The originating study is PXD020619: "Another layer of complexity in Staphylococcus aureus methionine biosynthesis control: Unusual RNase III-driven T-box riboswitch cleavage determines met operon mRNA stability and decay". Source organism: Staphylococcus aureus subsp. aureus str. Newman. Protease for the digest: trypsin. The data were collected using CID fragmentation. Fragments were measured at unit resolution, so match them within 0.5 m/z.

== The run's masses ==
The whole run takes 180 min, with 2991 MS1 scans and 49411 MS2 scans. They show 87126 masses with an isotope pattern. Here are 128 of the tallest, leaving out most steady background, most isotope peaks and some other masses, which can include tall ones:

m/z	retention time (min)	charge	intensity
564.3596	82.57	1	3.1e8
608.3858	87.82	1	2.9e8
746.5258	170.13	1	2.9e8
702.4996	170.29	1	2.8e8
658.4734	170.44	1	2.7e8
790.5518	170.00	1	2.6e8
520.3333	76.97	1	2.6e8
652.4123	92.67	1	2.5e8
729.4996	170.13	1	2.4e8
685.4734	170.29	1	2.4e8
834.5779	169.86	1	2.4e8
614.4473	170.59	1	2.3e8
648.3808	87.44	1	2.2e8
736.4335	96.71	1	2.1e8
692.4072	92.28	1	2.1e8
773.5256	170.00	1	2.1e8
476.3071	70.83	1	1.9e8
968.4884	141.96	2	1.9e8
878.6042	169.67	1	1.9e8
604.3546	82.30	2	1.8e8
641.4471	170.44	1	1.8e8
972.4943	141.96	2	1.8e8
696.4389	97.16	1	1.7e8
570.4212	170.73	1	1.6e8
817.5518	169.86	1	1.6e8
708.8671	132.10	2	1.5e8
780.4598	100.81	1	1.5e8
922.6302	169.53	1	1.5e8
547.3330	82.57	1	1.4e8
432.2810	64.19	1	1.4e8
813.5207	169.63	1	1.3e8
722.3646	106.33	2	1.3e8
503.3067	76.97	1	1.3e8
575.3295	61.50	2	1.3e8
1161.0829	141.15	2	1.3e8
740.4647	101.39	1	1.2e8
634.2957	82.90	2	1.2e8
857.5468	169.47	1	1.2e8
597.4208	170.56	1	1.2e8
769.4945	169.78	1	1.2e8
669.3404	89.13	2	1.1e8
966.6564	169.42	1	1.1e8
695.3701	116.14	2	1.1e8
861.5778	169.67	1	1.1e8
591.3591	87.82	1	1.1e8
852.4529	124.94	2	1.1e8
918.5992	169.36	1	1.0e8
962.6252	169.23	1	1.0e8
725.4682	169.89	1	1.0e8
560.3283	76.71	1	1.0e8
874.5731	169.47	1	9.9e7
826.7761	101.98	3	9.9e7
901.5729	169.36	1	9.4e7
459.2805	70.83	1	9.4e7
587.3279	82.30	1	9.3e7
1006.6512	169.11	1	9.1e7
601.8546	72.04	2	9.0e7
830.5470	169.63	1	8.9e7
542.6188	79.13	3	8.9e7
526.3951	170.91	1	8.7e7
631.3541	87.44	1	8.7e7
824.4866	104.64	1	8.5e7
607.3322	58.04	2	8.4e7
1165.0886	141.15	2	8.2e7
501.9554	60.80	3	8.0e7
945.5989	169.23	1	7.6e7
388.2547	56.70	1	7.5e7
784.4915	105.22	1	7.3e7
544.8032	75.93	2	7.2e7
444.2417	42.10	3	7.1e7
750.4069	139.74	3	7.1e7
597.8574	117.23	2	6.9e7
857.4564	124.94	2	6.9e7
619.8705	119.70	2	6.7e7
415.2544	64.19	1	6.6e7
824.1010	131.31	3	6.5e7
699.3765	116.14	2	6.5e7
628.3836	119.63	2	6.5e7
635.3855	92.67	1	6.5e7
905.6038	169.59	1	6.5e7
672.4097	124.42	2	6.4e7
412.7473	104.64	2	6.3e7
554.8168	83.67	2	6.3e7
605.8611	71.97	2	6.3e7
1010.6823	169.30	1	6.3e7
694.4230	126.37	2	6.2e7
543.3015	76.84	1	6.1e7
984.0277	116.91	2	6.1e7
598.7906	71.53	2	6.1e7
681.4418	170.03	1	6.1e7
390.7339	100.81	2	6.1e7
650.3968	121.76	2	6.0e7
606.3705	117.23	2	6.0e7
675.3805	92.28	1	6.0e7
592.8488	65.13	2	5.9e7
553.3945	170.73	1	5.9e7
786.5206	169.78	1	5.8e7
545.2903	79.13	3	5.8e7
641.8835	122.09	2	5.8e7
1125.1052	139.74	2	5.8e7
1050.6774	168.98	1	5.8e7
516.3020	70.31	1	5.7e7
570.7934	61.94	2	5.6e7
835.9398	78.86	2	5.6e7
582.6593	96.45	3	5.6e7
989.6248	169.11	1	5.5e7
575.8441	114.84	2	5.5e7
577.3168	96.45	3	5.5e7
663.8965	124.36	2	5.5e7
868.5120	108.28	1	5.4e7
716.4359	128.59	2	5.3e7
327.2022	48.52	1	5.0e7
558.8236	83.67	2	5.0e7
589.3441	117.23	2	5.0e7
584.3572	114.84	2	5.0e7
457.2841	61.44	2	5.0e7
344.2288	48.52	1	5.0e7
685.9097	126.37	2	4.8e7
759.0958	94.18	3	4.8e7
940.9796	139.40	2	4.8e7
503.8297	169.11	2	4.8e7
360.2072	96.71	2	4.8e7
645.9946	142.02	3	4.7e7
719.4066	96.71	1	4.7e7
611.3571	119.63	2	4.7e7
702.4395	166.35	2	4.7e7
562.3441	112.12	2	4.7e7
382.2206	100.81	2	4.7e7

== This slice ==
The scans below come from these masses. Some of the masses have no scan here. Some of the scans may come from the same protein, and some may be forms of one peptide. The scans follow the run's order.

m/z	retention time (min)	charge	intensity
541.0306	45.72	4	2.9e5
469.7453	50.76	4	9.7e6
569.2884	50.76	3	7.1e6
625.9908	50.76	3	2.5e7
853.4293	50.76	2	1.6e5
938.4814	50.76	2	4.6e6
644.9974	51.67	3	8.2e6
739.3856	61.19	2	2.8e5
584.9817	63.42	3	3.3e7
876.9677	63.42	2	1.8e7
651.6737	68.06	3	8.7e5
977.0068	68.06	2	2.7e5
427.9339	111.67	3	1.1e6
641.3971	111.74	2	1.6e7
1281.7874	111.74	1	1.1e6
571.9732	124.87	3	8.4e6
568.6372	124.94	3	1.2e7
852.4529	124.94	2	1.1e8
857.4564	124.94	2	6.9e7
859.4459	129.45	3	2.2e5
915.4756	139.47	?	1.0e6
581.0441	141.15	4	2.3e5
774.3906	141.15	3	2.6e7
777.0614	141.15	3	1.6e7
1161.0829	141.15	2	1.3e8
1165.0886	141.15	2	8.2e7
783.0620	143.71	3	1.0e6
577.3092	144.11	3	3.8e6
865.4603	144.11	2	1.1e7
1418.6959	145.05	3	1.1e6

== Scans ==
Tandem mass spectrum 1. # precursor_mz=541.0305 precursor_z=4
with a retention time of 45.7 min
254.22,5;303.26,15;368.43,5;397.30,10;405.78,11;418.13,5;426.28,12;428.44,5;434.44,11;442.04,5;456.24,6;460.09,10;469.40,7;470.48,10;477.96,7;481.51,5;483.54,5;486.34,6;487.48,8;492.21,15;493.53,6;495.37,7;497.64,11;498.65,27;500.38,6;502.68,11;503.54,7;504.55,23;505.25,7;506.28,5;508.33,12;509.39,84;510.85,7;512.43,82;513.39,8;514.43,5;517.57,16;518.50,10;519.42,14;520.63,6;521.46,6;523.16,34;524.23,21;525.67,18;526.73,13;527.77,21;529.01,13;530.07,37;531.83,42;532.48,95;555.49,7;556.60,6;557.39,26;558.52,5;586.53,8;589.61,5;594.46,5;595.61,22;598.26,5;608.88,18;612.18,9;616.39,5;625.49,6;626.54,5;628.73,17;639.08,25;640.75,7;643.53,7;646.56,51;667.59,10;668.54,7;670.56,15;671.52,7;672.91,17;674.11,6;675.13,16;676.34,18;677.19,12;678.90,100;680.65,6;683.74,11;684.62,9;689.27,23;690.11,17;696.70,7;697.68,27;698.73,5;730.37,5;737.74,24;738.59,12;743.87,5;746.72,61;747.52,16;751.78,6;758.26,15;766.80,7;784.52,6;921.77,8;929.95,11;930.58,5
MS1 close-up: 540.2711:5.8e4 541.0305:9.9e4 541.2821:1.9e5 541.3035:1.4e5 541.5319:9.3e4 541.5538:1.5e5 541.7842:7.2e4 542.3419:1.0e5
Candidate sequences:
#1 ERGITINTSHIEYQTDKR, probability 0.99
Peak assignments:
303.26	y2
418.13	y3
456.24	b4
470.48	y7++
519.42	y4
557.39	b5
558.52	b5 iso1
595.61	y9++
612.18	b11++
639.08	y10++
670.56	b6
671.52	b6 iso1
676.34	b12++
689.27	y11++
746.72	y12++
758.26	b13++
784.52	b7

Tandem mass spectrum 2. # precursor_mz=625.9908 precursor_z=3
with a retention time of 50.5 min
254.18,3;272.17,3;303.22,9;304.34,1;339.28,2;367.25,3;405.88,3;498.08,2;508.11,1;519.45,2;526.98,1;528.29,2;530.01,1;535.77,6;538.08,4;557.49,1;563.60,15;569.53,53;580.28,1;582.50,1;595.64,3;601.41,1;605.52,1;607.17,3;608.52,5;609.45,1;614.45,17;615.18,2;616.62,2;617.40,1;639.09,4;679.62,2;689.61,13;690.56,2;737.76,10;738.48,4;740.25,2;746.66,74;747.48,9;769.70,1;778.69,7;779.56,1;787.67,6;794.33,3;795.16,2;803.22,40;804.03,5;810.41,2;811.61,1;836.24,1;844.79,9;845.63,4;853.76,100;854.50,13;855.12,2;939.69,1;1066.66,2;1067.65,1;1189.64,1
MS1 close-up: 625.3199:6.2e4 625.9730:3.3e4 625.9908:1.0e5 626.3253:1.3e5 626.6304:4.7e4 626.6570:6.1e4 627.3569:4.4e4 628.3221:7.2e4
Compared with scan 1, this peptide measures about 285.14 Da lighter. The peaks in common include that scan's y2, y9++, y10++, y11++ and y12++. Moved by the same mass: that scan's b5 to 272.17 (b3 here).
Candidate sequences:
#1 GITINTSHIEYQTDKR, probability 0.99
Peak assignments:
254.18	b3-H2O
272.17	b3
303.22	y2
367.25	b4-H2O
405.88	y6++
498.08	y12+++
535.77	y13+++
569.53	y14+++
595.64	y9++
639.09	y10++
689.61	y11++
737.76	y12-H2O++ or y12-NH3++
746.66	y12++
787.67	b14++
803.22	y13++
810.41	y6
844.79	y14-H2O++ or y14-NH3++
853.76	y14++
1066.66	b10
1067.65	b10 iso1

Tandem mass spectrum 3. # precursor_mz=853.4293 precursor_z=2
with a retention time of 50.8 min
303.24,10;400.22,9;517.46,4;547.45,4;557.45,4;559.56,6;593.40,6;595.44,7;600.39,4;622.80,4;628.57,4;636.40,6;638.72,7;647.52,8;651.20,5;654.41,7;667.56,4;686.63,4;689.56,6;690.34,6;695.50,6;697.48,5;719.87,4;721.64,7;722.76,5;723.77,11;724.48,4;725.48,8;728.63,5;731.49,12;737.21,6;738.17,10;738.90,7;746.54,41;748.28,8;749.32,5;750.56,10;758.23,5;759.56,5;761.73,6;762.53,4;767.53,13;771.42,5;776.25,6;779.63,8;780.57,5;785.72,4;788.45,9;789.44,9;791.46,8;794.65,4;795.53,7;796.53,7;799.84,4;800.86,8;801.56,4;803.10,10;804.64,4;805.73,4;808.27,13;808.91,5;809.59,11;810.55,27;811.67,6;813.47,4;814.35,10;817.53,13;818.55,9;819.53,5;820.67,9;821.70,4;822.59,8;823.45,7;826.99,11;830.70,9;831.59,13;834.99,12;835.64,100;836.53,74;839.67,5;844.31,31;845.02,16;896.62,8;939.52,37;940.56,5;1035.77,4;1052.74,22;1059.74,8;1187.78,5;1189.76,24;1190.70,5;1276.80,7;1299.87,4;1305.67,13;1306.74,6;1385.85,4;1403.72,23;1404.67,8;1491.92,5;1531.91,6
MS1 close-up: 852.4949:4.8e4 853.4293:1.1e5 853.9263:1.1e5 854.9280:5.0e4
Compared with scan 2, this peptide measures about 170.11 Da lighter. The two peak together, so the shorter may have broken off the longer in the ion source. Shared peaks include that scan's y2, y6, y9++, y11++, y12++ and y13++. Moved by the same mass: that scan's b10 to 896.62 (b8 here).
Candidate sequences:
#1 TINTSHIEYQTDKR, probability 0.99
Peak assignments:
303.24	y2
517.46	b5
595.44	y9++
636.40	b6-H2O
647.52	y5
654.41	b6
689.56	y11++
746.54	y12++
750.56	b7-NH3
767.53	b7
803.10	y13++
810.55	y6
811.67	y6 iso1
844.31	precursor-H2O++
896.62	b8
939.52	y7
940.56	y7 iso1
1052.74	y8
1059.74	b9
1187.78	b10
1189.76	y9
1190.70	y9 iso1
1276.80	y10
1403.72	b12
1404.67	b12 iso1
1491.92	y12
1531.91	b13

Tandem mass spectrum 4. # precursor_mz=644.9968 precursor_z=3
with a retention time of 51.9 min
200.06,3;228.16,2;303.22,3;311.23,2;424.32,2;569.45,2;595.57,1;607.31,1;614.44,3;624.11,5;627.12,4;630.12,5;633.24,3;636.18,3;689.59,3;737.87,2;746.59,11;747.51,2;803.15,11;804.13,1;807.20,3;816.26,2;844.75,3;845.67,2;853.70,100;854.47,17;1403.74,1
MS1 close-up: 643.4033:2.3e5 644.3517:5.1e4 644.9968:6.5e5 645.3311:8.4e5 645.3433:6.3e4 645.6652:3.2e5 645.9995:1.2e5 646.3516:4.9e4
Candidate sequences:
#1 (+57.02)-GITINTSHIEYQTDKR, probability 0.35
Peak assignments:
200.06	a2
228.16	b2
303.22	y2
689.59	y11++
746.59	y12++
803.15	y13++
853.70	y14++

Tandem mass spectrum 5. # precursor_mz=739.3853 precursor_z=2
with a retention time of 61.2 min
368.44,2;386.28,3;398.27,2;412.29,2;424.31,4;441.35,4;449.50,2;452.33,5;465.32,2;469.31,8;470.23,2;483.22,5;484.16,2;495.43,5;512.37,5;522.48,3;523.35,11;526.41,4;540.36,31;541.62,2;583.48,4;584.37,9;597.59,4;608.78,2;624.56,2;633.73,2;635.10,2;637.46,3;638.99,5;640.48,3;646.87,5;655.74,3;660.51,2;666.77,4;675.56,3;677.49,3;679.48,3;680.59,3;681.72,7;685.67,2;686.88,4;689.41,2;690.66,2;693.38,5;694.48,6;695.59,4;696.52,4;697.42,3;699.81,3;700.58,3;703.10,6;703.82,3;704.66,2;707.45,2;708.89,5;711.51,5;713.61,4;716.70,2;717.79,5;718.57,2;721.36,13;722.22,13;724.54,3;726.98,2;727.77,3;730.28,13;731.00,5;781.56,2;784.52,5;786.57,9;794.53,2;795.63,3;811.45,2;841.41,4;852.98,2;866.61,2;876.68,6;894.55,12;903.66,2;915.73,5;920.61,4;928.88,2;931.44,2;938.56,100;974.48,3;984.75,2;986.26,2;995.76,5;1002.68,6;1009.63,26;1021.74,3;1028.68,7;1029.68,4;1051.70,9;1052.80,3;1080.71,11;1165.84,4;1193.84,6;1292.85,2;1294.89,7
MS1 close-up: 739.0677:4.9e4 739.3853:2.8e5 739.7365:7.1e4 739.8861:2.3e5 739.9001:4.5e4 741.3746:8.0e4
Candidate sequences:
#1 GQVLAAPGSITPHTE, probability 0.99
Peak assignments:
386.28	y3
398.27	b4
441.35	a5
452.33	b5-NH3
465.32	y4-H2O
469.31	b5
470.23	b5 iso1
483.22	y4
484.16	y4 iso1
512.37	a6
522.48	b6-H2O
523.35	b6-NH3
540.36	b6
584.37	y5
637.46	b7
677.49	b8-NH3
679.48	y6-H2O
694.48	b8
697.42	y6
730.28	precursor-H2O++
781.56	b9
784.52	y7
841.41	y8
876.68	b10-H2O
894.55	b10
938.56	y9
1009.63	y10
1080.71	y11
1292.85	y13

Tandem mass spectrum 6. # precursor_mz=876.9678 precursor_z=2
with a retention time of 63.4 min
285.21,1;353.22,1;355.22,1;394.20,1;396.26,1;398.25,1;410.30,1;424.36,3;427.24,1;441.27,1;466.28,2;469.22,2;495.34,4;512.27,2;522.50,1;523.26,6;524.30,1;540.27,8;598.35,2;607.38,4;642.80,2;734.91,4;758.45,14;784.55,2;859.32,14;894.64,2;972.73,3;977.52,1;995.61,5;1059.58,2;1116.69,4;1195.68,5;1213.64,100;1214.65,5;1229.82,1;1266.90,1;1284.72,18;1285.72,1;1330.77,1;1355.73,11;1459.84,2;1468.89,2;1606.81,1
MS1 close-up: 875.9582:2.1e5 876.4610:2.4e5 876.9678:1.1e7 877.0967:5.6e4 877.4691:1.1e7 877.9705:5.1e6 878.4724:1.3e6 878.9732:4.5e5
Relative to scan 5, the neutral mass is about 275.16 Da heavier. Shared peaks include that scan's b4, b5, b6 and b10. Shifted by that mass: scan 5's y4 to 758.45 (y6 here), y5 to 859.32 (y7 here), y6 to 972.73 (y8 here), y8 to 1116.69 (y10 here), y9 to 1213.64 (y11 here).
Candidate sequences:
#1 GQVLAAPGSITPHTEFK, probability 0.99
Peak assignments:
285.21	b3
398.25	b4
469.22	b5
512.27	a6
523.26	b6-NH3
540.27	b6
607.38	y11++
642.80	y12++
734.91	y14++
758.45	y6
859.32	y7
894.64	b10
972.73	y8
995.61	b11
1116.69	y10
1195.68	y11-H2O
1213.64	y11
1214.65	y11 iso1
1284.72	y12
1285.72	y12 iso1
1330.77	b14
1355.73	y13
1459.84	b15
1468.89	y14

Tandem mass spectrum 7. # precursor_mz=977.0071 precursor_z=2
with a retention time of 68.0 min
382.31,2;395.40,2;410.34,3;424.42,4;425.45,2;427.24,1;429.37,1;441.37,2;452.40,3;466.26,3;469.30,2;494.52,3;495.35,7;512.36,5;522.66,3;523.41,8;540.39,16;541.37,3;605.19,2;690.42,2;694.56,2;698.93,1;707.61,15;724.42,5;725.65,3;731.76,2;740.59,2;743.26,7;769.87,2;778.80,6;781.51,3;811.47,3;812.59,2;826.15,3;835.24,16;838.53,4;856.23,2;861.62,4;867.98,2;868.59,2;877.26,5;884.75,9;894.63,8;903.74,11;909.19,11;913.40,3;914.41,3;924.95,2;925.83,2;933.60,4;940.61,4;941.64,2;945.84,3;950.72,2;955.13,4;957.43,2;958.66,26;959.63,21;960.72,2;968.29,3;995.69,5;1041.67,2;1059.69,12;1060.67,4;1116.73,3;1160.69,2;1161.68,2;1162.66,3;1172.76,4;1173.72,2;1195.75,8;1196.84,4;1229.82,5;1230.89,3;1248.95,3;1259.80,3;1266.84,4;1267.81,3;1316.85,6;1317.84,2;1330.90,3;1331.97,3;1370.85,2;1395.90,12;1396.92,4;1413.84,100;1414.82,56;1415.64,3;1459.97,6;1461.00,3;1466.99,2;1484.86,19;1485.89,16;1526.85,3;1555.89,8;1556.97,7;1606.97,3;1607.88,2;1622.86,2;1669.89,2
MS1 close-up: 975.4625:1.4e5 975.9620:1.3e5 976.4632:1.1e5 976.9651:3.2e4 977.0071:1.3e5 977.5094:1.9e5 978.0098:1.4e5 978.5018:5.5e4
Against scan 6, the neutral mass is about 200.08 Da heavier. The peaks in common include that scan's b5, b6, b10, b11, b14 and b15. Shifted by that mass: that scan's y6 to 958.66 (y8 here), y7 to 1059.69 (y9 here), y8 to 1172.76 (y10 here), y10 to 1316.85 (y12 here), y11 to 1413.84 (y13 here).
Candidate sequences:
#1 GQVLAAPGSITPHTEFKAE, probability 0.99
Peak assignments:
452.40	b5-NH3
469.30	b5
494.52	y4
512.36	a6
523.41	b6-NH3
540.39	b6
541.37	b6 iso1
707.61	y13++
724.42	y6
781.51	b9
835.24	y16++
861.62	y7
884.75	y17++
894.63	b10
903.74	b18++
940.61	y8-H2O
958.66	y8
959.63	y8 iso1
995.69	b11
1041.67	y9-H2O
1059.69	y9
1060.67	y9 iso1
1172.76	y10
1173.72	y10 iso1
1229.82	b13
1230.89	b13 iso1
1259.80	y11
1316.85	y12
1317.84	y12 iso1
1330.90	b14
1331.97	b14 iso1
1395.90	y13-H2O
1413.84	y13
1414.82	y13 iso1
1459.97	b15
1461.00	b15 iso1
1466.99	y14-H2O
1484.86	y14
1485.89	y14 iso1
1555.89	y15
1556.97	y15 iso1
1606.97	b16
1607.88	b16 iso1

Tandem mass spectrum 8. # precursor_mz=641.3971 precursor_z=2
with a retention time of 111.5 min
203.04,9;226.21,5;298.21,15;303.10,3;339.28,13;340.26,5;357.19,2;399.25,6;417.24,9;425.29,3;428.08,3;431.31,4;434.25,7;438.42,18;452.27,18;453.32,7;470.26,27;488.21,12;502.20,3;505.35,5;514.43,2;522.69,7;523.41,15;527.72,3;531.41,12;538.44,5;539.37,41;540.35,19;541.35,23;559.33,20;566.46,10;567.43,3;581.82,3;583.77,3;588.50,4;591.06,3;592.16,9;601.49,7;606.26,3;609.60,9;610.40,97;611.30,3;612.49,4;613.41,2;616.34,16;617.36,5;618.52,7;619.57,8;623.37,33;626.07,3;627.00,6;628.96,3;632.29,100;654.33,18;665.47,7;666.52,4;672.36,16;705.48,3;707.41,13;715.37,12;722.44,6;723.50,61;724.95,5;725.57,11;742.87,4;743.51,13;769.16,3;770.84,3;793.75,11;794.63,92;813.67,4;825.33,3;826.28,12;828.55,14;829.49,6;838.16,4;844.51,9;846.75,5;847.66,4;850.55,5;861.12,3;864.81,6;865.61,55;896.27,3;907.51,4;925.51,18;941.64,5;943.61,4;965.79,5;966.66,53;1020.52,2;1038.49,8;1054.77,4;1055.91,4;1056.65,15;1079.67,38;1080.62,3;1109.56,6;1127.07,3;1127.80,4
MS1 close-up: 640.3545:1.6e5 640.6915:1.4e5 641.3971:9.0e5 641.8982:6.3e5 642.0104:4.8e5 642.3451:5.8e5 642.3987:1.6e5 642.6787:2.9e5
Candidate sequences:
#1 TTLTAAIATVLAK(+8.01), probability 0.99
Peak assignments:
203.04	b2
226.21	y2
298.21	b3-H2O
339.28	y3
399.25	b4-H2O
417.24	b4
438.42	y4
470.26	b5-H2O
488.21	b5
531.41	y11-H2O++ or a6
539.37	y5
540.35	y5 iso1
541.35	b6-H2O
559.33	b6
610.40	y6
611.30	y6 iso1
632.29	precursor-H2O++
654.33	b7-H2O
672.36	b7
705.48	y7-H2O
723.50	y7
743.51	b8
794.63	y8
844.51	b9
865.61	y9
925.51	b10-H2O
943.61	b10
966.66	y10
1056.65	b11
1079.67	y11
1080.62	y11 iso1
1127.80	b12

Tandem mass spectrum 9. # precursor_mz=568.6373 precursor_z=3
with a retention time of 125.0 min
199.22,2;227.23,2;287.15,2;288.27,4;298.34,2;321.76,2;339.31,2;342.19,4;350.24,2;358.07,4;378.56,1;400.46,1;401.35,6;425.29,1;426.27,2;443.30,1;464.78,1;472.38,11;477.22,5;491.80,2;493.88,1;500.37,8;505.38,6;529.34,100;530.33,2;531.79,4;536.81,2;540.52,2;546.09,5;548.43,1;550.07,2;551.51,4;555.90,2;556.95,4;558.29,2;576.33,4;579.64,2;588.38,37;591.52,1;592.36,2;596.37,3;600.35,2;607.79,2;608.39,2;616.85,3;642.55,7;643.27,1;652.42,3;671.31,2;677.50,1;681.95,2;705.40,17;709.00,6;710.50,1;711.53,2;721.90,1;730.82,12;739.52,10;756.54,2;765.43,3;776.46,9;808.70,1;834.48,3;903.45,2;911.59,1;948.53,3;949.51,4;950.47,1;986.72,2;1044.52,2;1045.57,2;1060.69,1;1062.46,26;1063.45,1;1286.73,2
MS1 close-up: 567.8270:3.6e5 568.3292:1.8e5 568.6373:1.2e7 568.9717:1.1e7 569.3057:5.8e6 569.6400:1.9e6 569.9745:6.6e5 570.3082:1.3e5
Candidate sequences:
#1 LLDYAEAGDNIGALLR, probability 0.99
Peak assignments:
199.22	a2
288.27	y2
342.19	b3
401.35	y3
472.38	y4
500.37	y10++
505.38	b4
529.34	y5
530.33	y5 iso1
531.79	b10++
576.33	b5
588.38	b11++
600.35	y12++
616.85	b12++
642.55	y6
652.42	b13++
705.40	b6
709.00	b14++
730.82	y14-NH3++ or y14-H2O++
739.52	y14++ or y7-NH3
765.43	b15++
776.46	b7
948.53	b9
1044.52	b10-H2O
1045.57	b10-NH3
1062.46	b10
1063.45	b10 iso1

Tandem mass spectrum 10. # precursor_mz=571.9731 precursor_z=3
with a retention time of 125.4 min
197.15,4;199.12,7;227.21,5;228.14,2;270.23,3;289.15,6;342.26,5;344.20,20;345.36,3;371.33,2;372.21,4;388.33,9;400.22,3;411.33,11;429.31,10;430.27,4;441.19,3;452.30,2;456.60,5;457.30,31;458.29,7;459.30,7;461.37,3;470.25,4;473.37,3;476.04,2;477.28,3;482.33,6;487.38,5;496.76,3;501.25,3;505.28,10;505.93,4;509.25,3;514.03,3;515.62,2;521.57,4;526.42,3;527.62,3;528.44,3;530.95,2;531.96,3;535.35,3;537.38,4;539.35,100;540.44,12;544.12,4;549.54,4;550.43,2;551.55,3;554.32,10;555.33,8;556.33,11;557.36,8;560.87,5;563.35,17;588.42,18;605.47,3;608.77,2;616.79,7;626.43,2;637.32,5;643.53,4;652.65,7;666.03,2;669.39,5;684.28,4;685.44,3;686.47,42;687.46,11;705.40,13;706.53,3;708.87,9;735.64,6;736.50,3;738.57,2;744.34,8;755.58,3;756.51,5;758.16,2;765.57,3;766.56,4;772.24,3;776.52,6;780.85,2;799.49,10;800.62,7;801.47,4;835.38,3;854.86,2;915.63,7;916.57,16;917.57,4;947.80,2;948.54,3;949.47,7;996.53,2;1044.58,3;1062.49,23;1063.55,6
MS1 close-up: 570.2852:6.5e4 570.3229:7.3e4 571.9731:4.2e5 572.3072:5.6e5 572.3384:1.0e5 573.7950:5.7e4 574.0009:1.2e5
Against scan 9, this peptide measures about 10.01 Da heavier. Shared peaks include that scan's b3, b6, b9, b10, b11++ and b14++. Shifted by that mass: scan 9's y3 to 411.33, y4 to 482.33, y5 to 539.35.
Candidate sequences:
#1 LLDYAEAGDNIGALLR(+10.01), probability 0.99
Peak assignments:
227.21	b2
342.26	b3
411.33	y3
482.33	y4
505.28	b4 or y10++
539.35	y5
540.44	y5 iso1
588.42	b11++
686.47	y13++
705.40	b6
706.53	b6 iso1
708.87	b14++
766.56	y7
948.54	b9
1062.49	b10
1063.55	b10 iso1

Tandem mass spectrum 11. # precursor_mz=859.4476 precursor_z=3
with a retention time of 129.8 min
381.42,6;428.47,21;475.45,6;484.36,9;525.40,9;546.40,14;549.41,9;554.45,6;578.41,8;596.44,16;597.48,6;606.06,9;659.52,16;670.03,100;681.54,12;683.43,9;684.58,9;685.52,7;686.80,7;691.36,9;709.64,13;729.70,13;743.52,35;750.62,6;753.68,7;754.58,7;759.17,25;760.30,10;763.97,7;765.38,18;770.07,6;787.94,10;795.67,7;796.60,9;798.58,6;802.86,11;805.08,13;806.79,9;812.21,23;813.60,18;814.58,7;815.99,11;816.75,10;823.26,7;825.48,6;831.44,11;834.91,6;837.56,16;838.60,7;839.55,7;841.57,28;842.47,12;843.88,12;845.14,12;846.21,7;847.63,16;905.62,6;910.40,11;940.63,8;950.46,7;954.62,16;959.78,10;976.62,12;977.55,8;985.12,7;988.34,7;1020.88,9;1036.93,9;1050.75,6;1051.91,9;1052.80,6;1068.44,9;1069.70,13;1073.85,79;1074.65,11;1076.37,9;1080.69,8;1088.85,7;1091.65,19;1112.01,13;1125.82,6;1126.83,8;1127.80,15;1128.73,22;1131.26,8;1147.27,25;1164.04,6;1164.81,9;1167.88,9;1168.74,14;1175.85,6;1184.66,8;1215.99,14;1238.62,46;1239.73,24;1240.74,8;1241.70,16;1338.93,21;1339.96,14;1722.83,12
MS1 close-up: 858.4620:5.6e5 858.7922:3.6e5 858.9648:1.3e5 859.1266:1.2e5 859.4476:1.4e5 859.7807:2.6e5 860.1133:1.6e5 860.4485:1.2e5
Candidate sequences:
#1 VRDLLSEYDFPGDDVPVIAGSALK, probability 0.99
Peak assignments:
428.47	y9++
475.45	y5
484.36	b4
546.40	y6
659.52	y7
670.03	y14++
684.58	b6
743.52	y15++
754.58	b13++
795.67	b7-H2O
796.60	b7-NH3
812.21	b14++
813.60	b7
814.58	b7 iso1
837.56	y9-H2O
910.40	b16++
954.62	y10
959.78	b17++
976.62	b8
977.55	b8 iso1
1051.91	b19++
1069.70	y11
1091.65	b9
1184.66	y12
1215.99	b23++
1238.62	b10
1239.73	b10 iso1
1241.70	y13
1338.93	y14
1339.96	y14 iso1

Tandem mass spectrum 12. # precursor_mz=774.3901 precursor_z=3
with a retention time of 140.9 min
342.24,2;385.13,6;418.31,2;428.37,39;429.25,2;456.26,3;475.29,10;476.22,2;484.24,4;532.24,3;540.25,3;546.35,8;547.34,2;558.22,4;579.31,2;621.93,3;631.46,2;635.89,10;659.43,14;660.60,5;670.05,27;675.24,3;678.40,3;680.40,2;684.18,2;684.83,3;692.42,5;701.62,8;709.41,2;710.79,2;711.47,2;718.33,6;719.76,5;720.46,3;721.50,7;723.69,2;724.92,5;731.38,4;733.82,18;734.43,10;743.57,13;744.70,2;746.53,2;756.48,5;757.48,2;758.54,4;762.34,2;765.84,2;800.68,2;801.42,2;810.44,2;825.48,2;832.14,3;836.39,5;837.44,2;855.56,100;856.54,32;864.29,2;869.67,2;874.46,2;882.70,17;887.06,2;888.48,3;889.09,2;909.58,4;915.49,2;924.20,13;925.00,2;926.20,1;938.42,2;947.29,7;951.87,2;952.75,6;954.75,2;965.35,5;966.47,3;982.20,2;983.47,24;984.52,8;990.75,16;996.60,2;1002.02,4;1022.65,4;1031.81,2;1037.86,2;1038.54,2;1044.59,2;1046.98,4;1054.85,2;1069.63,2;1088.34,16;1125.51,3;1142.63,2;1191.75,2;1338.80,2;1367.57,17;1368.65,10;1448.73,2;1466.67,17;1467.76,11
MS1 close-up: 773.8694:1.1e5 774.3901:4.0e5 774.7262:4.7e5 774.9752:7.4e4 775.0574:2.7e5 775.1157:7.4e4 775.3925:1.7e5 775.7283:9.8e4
Against scan 11, this peptide measures about 255.17 Da lighter. The peaks in common include that scan's y6, y7, y9++, y10, y11, y14, y14++ and y15++. Shifted by that mass, divided by the ion's charge: scan 11's b7 to 558.22 (b5 here), b8 to 721.50 (b6 here), b9 to 836.39 (b7 here), b10 to 983.47 (b8 here), b19++ to 924.20 (b17++ here).
Candidate sequences:
#1 DLLSEYDFPGDDVPVIAGSALK, probability 0.99
Peak assignments:
428.37	y9++
475.29	y5
476.22	y5 iso1
540.25	b5-H2O
546.35	y6
547.34	y6 iso1
558.22	b5
659.43	y7
660.60	y7 iso1
670.05	y14++
721.50	b6
724.92	b13-H2O++
733.82	b13++
743.57	y15++
758.54	y8
836.39	b7
837.44	b7 iso1
855.56	y9
856.54	y9 iso1
882.70	y17++
888.48	b16++
924.20	b17++
954.75	y10
965.35	b8-H2O
966.47	b8-H2O iso1
983.47	b8
984.52	b8 iso1
990.75	y19++
1046.98	y20++
1069.63	y11
1088.34	b21++
1338.80	y14
1367.57	b12
1368.65	b12 iso1
1466.67	b13
1467.76	b13 iso1

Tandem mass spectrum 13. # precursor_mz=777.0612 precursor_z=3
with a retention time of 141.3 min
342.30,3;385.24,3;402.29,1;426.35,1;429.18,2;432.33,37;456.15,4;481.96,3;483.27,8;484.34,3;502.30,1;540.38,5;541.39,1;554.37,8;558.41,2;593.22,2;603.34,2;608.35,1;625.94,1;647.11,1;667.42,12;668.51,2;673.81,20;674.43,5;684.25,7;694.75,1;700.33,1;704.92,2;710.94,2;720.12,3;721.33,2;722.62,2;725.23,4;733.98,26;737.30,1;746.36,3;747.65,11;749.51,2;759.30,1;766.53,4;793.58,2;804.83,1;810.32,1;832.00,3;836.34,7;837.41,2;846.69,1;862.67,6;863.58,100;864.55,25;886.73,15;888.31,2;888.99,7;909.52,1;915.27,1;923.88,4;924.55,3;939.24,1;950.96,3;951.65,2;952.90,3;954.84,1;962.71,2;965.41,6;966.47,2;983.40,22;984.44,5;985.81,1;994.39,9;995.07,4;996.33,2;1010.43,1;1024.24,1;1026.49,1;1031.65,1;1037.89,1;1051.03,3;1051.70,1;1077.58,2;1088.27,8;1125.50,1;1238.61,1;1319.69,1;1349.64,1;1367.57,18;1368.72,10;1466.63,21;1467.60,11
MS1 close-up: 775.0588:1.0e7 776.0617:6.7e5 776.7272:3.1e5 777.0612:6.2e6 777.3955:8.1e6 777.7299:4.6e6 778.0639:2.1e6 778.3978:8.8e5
Against scan 12, this peptide measures about 8.01 Da heavier. Recurring here: that scan's b7, b8, b12, b13, b13++, b17++ and b21++. Shifted by that mass: scan 12's y5 to 483.27, y6 to 554.37, y7 to 667.42, y8 to 766.53, y9 to 863.58.
Candidate sequences:
#1 DLLSEYDFPGDDVPVIAGSALK(+8.01), probability 0.99
Peak assignments:
342.30	b3
429.18	b4
432.33	y9++
481.96	y10++
483.27	y5
484.34	y5 iso1
554.37	y6
667.42	y7
668.51	y7 iso1
673.81	y14++
684.25	b12++
733.98	b13++
747.65	y15++
766.53	y8
832.00	b15++
836.34	b7
837.41	b7 iso1
863.58	y9
864.55	y9 iso1
886.73	y17++
923.88	b17++
950.96	y18++
962.71	y10
965.41	b8-H2O
966.47	b8-H2O iso1
983.40	b8
984.44	b8 iso1
994.39	y19++
1051.03	y20++
1077.58	y11
1088.27	b21++
1367.57	b12
1368.72	b12 iso1
1466.63	b13
1467.60	b13 iso1

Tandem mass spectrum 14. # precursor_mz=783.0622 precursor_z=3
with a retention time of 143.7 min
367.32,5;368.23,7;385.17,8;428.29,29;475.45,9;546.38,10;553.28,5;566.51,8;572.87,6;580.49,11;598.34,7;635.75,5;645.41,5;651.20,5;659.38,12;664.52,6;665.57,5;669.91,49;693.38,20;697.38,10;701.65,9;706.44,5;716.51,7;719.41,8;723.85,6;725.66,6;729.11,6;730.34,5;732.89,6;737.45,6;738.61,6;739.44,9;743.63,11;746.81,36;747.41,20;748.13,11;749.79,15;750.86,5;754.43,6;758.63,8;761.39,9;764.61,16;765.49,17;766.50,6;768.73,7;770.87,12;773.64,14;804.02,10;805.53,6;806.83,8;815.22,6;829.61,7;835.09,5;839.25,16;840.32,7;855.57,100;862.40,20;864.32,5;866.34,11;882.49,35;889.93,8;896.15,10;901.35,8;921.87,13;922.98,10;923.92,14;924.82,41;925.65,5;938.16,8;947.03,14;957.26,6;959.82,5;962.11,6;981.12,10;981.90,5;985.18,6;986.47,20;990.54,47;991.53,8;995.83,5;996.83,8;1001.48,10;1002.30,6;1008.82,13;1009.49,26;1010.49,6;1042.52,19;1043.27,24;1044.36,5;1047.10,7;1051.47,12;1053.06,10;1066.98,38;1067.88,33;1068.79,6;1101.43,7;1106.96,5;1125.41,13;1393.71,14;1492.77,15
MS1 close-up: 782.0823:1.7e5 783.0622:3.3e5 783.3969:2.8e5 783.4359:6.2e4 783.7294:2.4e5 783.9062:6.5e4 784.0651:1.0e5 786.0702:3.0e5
Compared with scan 12, this peptide measures about 26.02 Da heavier. Recurring here: that scan's y8, y9, y9++, y14++, y15++, y17++, y19++ and y20++. Moved by the same mass: scan 12's b6 to 747.41, b7 to 862.40, b8 to 1009.49, b12 to 1393.71, b13 to 1492.77.
Candidate sequences:
#1 (+26.02)-DLLSEYDFPGDDVPVIAGSALK, probability 0.80
Peak assignments:
368.23	b3
428.29	y9++
475.45	y5
546.38	y6
659.38	y7
669.91	y14++
697.38	b12++
719.41	a6
743.63	y15++
746.81	b13++
747.41	b6
758.63	y8
855.57	y9
862.40	b7
882.49	y17++
947.03	y18++
990.54	y19++
1009.49	b8
1010.49	b8 iso1
1047.10	y20++
1393.71	b12
1492.77	b13

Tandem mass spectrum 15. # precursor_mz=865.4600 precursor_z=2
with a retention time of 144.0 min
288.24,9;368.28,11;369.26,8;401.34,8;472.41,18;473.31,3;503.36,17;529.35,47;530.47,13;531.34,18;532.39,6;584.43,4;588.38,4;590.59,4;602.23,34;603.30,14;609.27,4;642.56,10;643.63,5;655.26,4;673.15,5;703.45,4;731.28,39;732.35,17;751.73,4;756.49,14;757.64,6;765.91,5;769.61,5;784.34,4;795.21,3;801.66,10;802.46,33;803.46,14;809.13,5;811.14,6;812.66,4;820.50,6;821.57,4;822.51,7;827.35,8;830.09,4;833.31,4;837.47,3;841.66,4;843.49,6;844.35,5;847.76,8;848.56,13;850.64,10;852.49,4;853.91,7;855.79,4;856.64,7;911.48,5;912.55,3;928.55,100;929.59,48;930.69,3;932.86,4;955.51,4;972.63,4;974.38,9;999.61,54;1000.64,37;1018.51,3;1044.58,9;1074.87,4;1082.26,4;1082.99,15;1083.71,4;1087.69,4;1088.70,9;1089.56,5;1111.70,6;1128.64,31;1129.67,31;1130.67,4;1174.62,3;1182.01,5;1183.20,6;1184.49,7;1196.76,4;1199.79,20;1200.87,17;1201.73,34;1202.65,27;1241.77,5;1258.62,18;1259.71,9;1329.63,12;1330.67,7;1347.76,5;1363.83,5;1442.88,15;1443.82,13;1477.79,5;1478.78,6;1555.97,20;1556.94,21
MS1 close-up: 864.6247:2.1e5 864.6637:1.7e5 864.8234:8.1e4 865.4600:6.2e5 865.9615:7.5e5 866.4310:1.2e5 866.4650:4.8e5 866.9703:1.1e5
Compared with scan 9, this peptide measures about 26.02 Da heavier. The peaks in common include scan 9's y2, y3, y4, y5 and y6. Moved by the same mass: scan 9's b3 to 368.28, b4 to 531.34, b5 to 602.23, b6 to 731.28, b7 to 802.46.
Candidate sequences:
#1 (+26.02)-LLDYAEAGDNIGALLR, probability 0.90
Peak assignments:
288.24	y2
368.28	b3
401.34	y3
472.41	y4
473.31	y4 iso1
503.36	a4
529.35	y5
530.47	y5 iso1
531.34	b4
532.39	b4 iso1
584.43	b5-H2O
602.23	b5
603.30	b5 iso1
642.56	y6
643.63	y6 iso1
703.45	a6
731.28	b6
732.35	b6 iso1
756.49	y7
757.64	y7 iso1
784.34	b7-H2O
802.46	b7
803.46	b7 iso1
856.64	precursor-H2O++
911.48	y9-NH3
912.55	y9-NH3 iso1
928.55	y9
929.59	y9 iso1
974.38	b9
999.61	y10
1000.64	y10 iso1
1111.70	y11-NH3
1128.64	y11
1184.49	b11-NH3
1199.79	y12
1200.87	y12 iso1
1201.73	b11
1202.65	b11 iso1
1258.62	b12
1259.71	b12 iso1
1329.63	b13
1330.67	b13 iso1
1442.88	b14
1443.82	b14 iso1
1477.79	y14
1478.78	y14 iso1
1555.97	b15
1556.94	b15 iso1

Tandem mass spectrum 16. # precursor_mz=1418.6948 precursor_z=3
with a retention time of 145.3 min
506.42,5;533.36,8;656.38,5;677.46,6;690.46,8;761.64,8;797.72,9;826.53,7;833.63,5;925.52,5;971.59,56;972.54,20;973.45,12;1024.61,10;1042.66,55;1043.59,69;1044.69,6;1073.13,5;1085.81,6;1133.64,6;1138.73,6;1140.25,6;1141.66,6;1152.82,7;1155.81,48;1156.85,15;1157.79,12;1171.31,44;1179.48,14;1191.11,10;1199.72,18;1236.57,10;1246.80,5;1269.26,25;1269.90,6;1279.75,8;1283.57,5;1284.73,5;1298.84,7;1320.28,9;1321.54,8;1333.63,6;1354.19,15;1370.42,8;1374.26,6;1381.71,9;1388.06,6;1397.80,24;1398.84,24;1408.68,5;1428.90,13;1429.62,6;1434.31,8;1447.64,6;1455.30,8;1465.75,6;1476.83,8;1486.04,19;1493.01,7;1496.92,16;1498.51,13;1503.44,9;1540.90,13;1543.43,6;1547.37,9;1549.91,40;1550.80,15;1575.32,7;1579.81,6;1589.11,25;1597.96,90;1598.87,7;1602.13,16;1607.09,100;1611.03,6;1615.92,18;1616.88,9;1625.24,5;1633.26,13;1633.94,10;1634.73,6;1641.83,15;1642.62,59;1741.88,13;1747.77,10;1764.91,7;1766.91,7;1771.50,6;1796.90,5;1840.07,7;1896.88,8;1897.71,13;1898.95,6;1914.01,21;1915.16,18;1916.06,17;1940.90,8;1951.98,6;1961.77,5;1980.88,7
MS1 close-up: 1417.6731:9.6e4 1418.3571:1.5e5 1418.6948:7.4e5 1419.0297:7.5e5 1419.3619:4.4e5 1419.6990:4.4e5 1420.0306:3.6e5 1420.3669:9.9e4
Candidate sequences:
#1 TTDVTGVVHLPEGTEMVMPGDNVEM(+15.99)TVELIAPIAIEDGTR with an M+1 precursor, probability 0.55
#2 TTDVTGVVHLPEGTEM(+15.99)VMPGDN(+0.98)VEMTVELIAPIAIEDGTR, probability 0.20
#3 TTDVTGVVHLPEGTEMVMPGDN(+0.98)VEM(+15.99)TVELIAPIAIEDGTR, probability 0.05
#4 TTDVTGVVHLPEGTEMVM(+15.99)PGDN(+0.98)VEMTVELIAPIAIEDGTR, probability 0.05
Peak assignments (top candidate):
656.38	b7-H2O
690.46	y6
971.59	y9
972.54	y9 iso1
1024.61	y10-H2O
1042.66	y10
1138.73	y11-NH3
1155.81	y11
1156.85	y11 iso1
1279.75	y36+++
1284.73	y24-H2O++
1397.80	y13
1398.84	y13 iso1
1428.90	b27++
1496.92	y14
1540.90	b29-H2O++
1549.91	b29++
1597.96	y15
1598.87	y15 iso1
1615.92	y30++
1641.83	b31++
1766.91	b17
1840.07	y34++
1951.98	b37-H2O++

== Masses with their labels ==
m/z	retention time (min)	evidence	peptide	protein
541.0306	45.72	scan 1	ERGITINTSHIEYQTDKR	tuf
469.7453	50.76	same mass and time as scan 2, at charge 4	GITINTSHIEYQTDKR	tuf
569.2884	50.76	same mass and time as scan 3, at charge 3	TINTSHIEYQTDKR	tuf
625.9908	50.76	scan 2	GITINTSHIEYQTDKR	tuf
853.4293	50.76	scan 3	TINTSHIEYQTDKR	tuf
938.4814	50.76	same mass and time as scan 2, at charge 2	GITINTSHIEYQTDKR	tuf
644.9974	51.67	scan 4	(+57.02)-GITINTSHIEYQTDKR (only a guess)	tuf, if the peptide is right
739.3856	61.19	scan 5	GQVLAAPGSITPHTE	tuf
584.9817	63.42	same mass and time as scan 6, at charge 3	GQVLAAPGSITPHTEFK	tuf
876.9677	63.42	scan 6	GQVLAAPGSITPHTEFK	tuf
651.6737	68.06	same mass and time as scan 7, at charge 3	GQVLAAPGSITPHTEFKAE	tuf
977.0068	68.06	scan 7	GQVLAAPGSITPHTEFKAE	tuf
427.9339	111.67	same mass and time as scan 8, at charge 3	TTLTAAIATVLAK(+8.01)	tuf
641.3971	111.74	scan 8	TTLTAAIATVLAK(+8.01)	tuf
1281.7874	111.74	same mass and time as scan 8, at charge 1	TTLTAAIATVLAK(+8.01)	tuf
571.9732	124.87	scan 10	LLDYAEAGDNIGALLR(+10.01)	tuf
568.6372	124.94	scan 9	LLDYAEAGDNIGALLR	tuf
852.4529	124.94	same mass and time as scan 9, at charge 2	LLDYAEAGDNIGALLR	tuf
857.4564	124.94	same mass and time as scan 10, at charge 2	LLDYAEAGDNIGALLR(+10.01)	tuf
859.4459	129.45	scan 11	VRDLLSEYDFPGDDVPVIAGSALK	tuf
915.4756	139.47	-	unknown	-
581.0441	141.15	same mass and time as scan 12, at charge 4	DLLSEYDFPGDDVPVIAGSALK	tuf
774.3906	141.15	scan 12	DLLSEYDFPGDDVPVIAGSALK	tuf
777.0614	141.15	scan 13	DLLSEYDFPGDDVPVIAGSALK(+8.01)	tuf
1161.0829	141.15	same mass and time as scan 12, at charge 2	DLLSEYDFPGDDVPVIAGSALK	tuf
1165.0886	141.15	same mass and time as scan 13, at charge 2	DLLSEYDFPGDDVPVIAGSALK(+8.01)	tuf
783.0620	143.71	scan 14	(+26.02)-DLLSEYDFPGDDVPVIAGSALK (uncertain)	tuf, if the peptide is right
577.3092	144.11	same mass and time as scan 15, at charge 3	(+26.02)-LLDYAEAGDNIGALLR	tuf
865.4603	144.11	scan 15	(+26.02)-LLDYAEAGDNIGALLR	tuf
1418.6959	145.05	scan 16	TTDVTGVVHLPEGTEMVMPGDNVEM(+15.99)TVELIAPIAIEDGTR with an M+1 precursor (modification uncertain)	tuf

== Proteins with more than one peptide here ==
- Scans 1, 2, 3, 5, 6, 7, 8, 9, 10, 11, 12, 13, 15 and 16: 11 peptides of Elongation factor Tu (tuf, A6QEK0). These scans cover residues 26-38, 58-75, 154-177, 265-280, 290-308 and 335-374 of its 394 residues. Scans 4 and 14 may belong here too.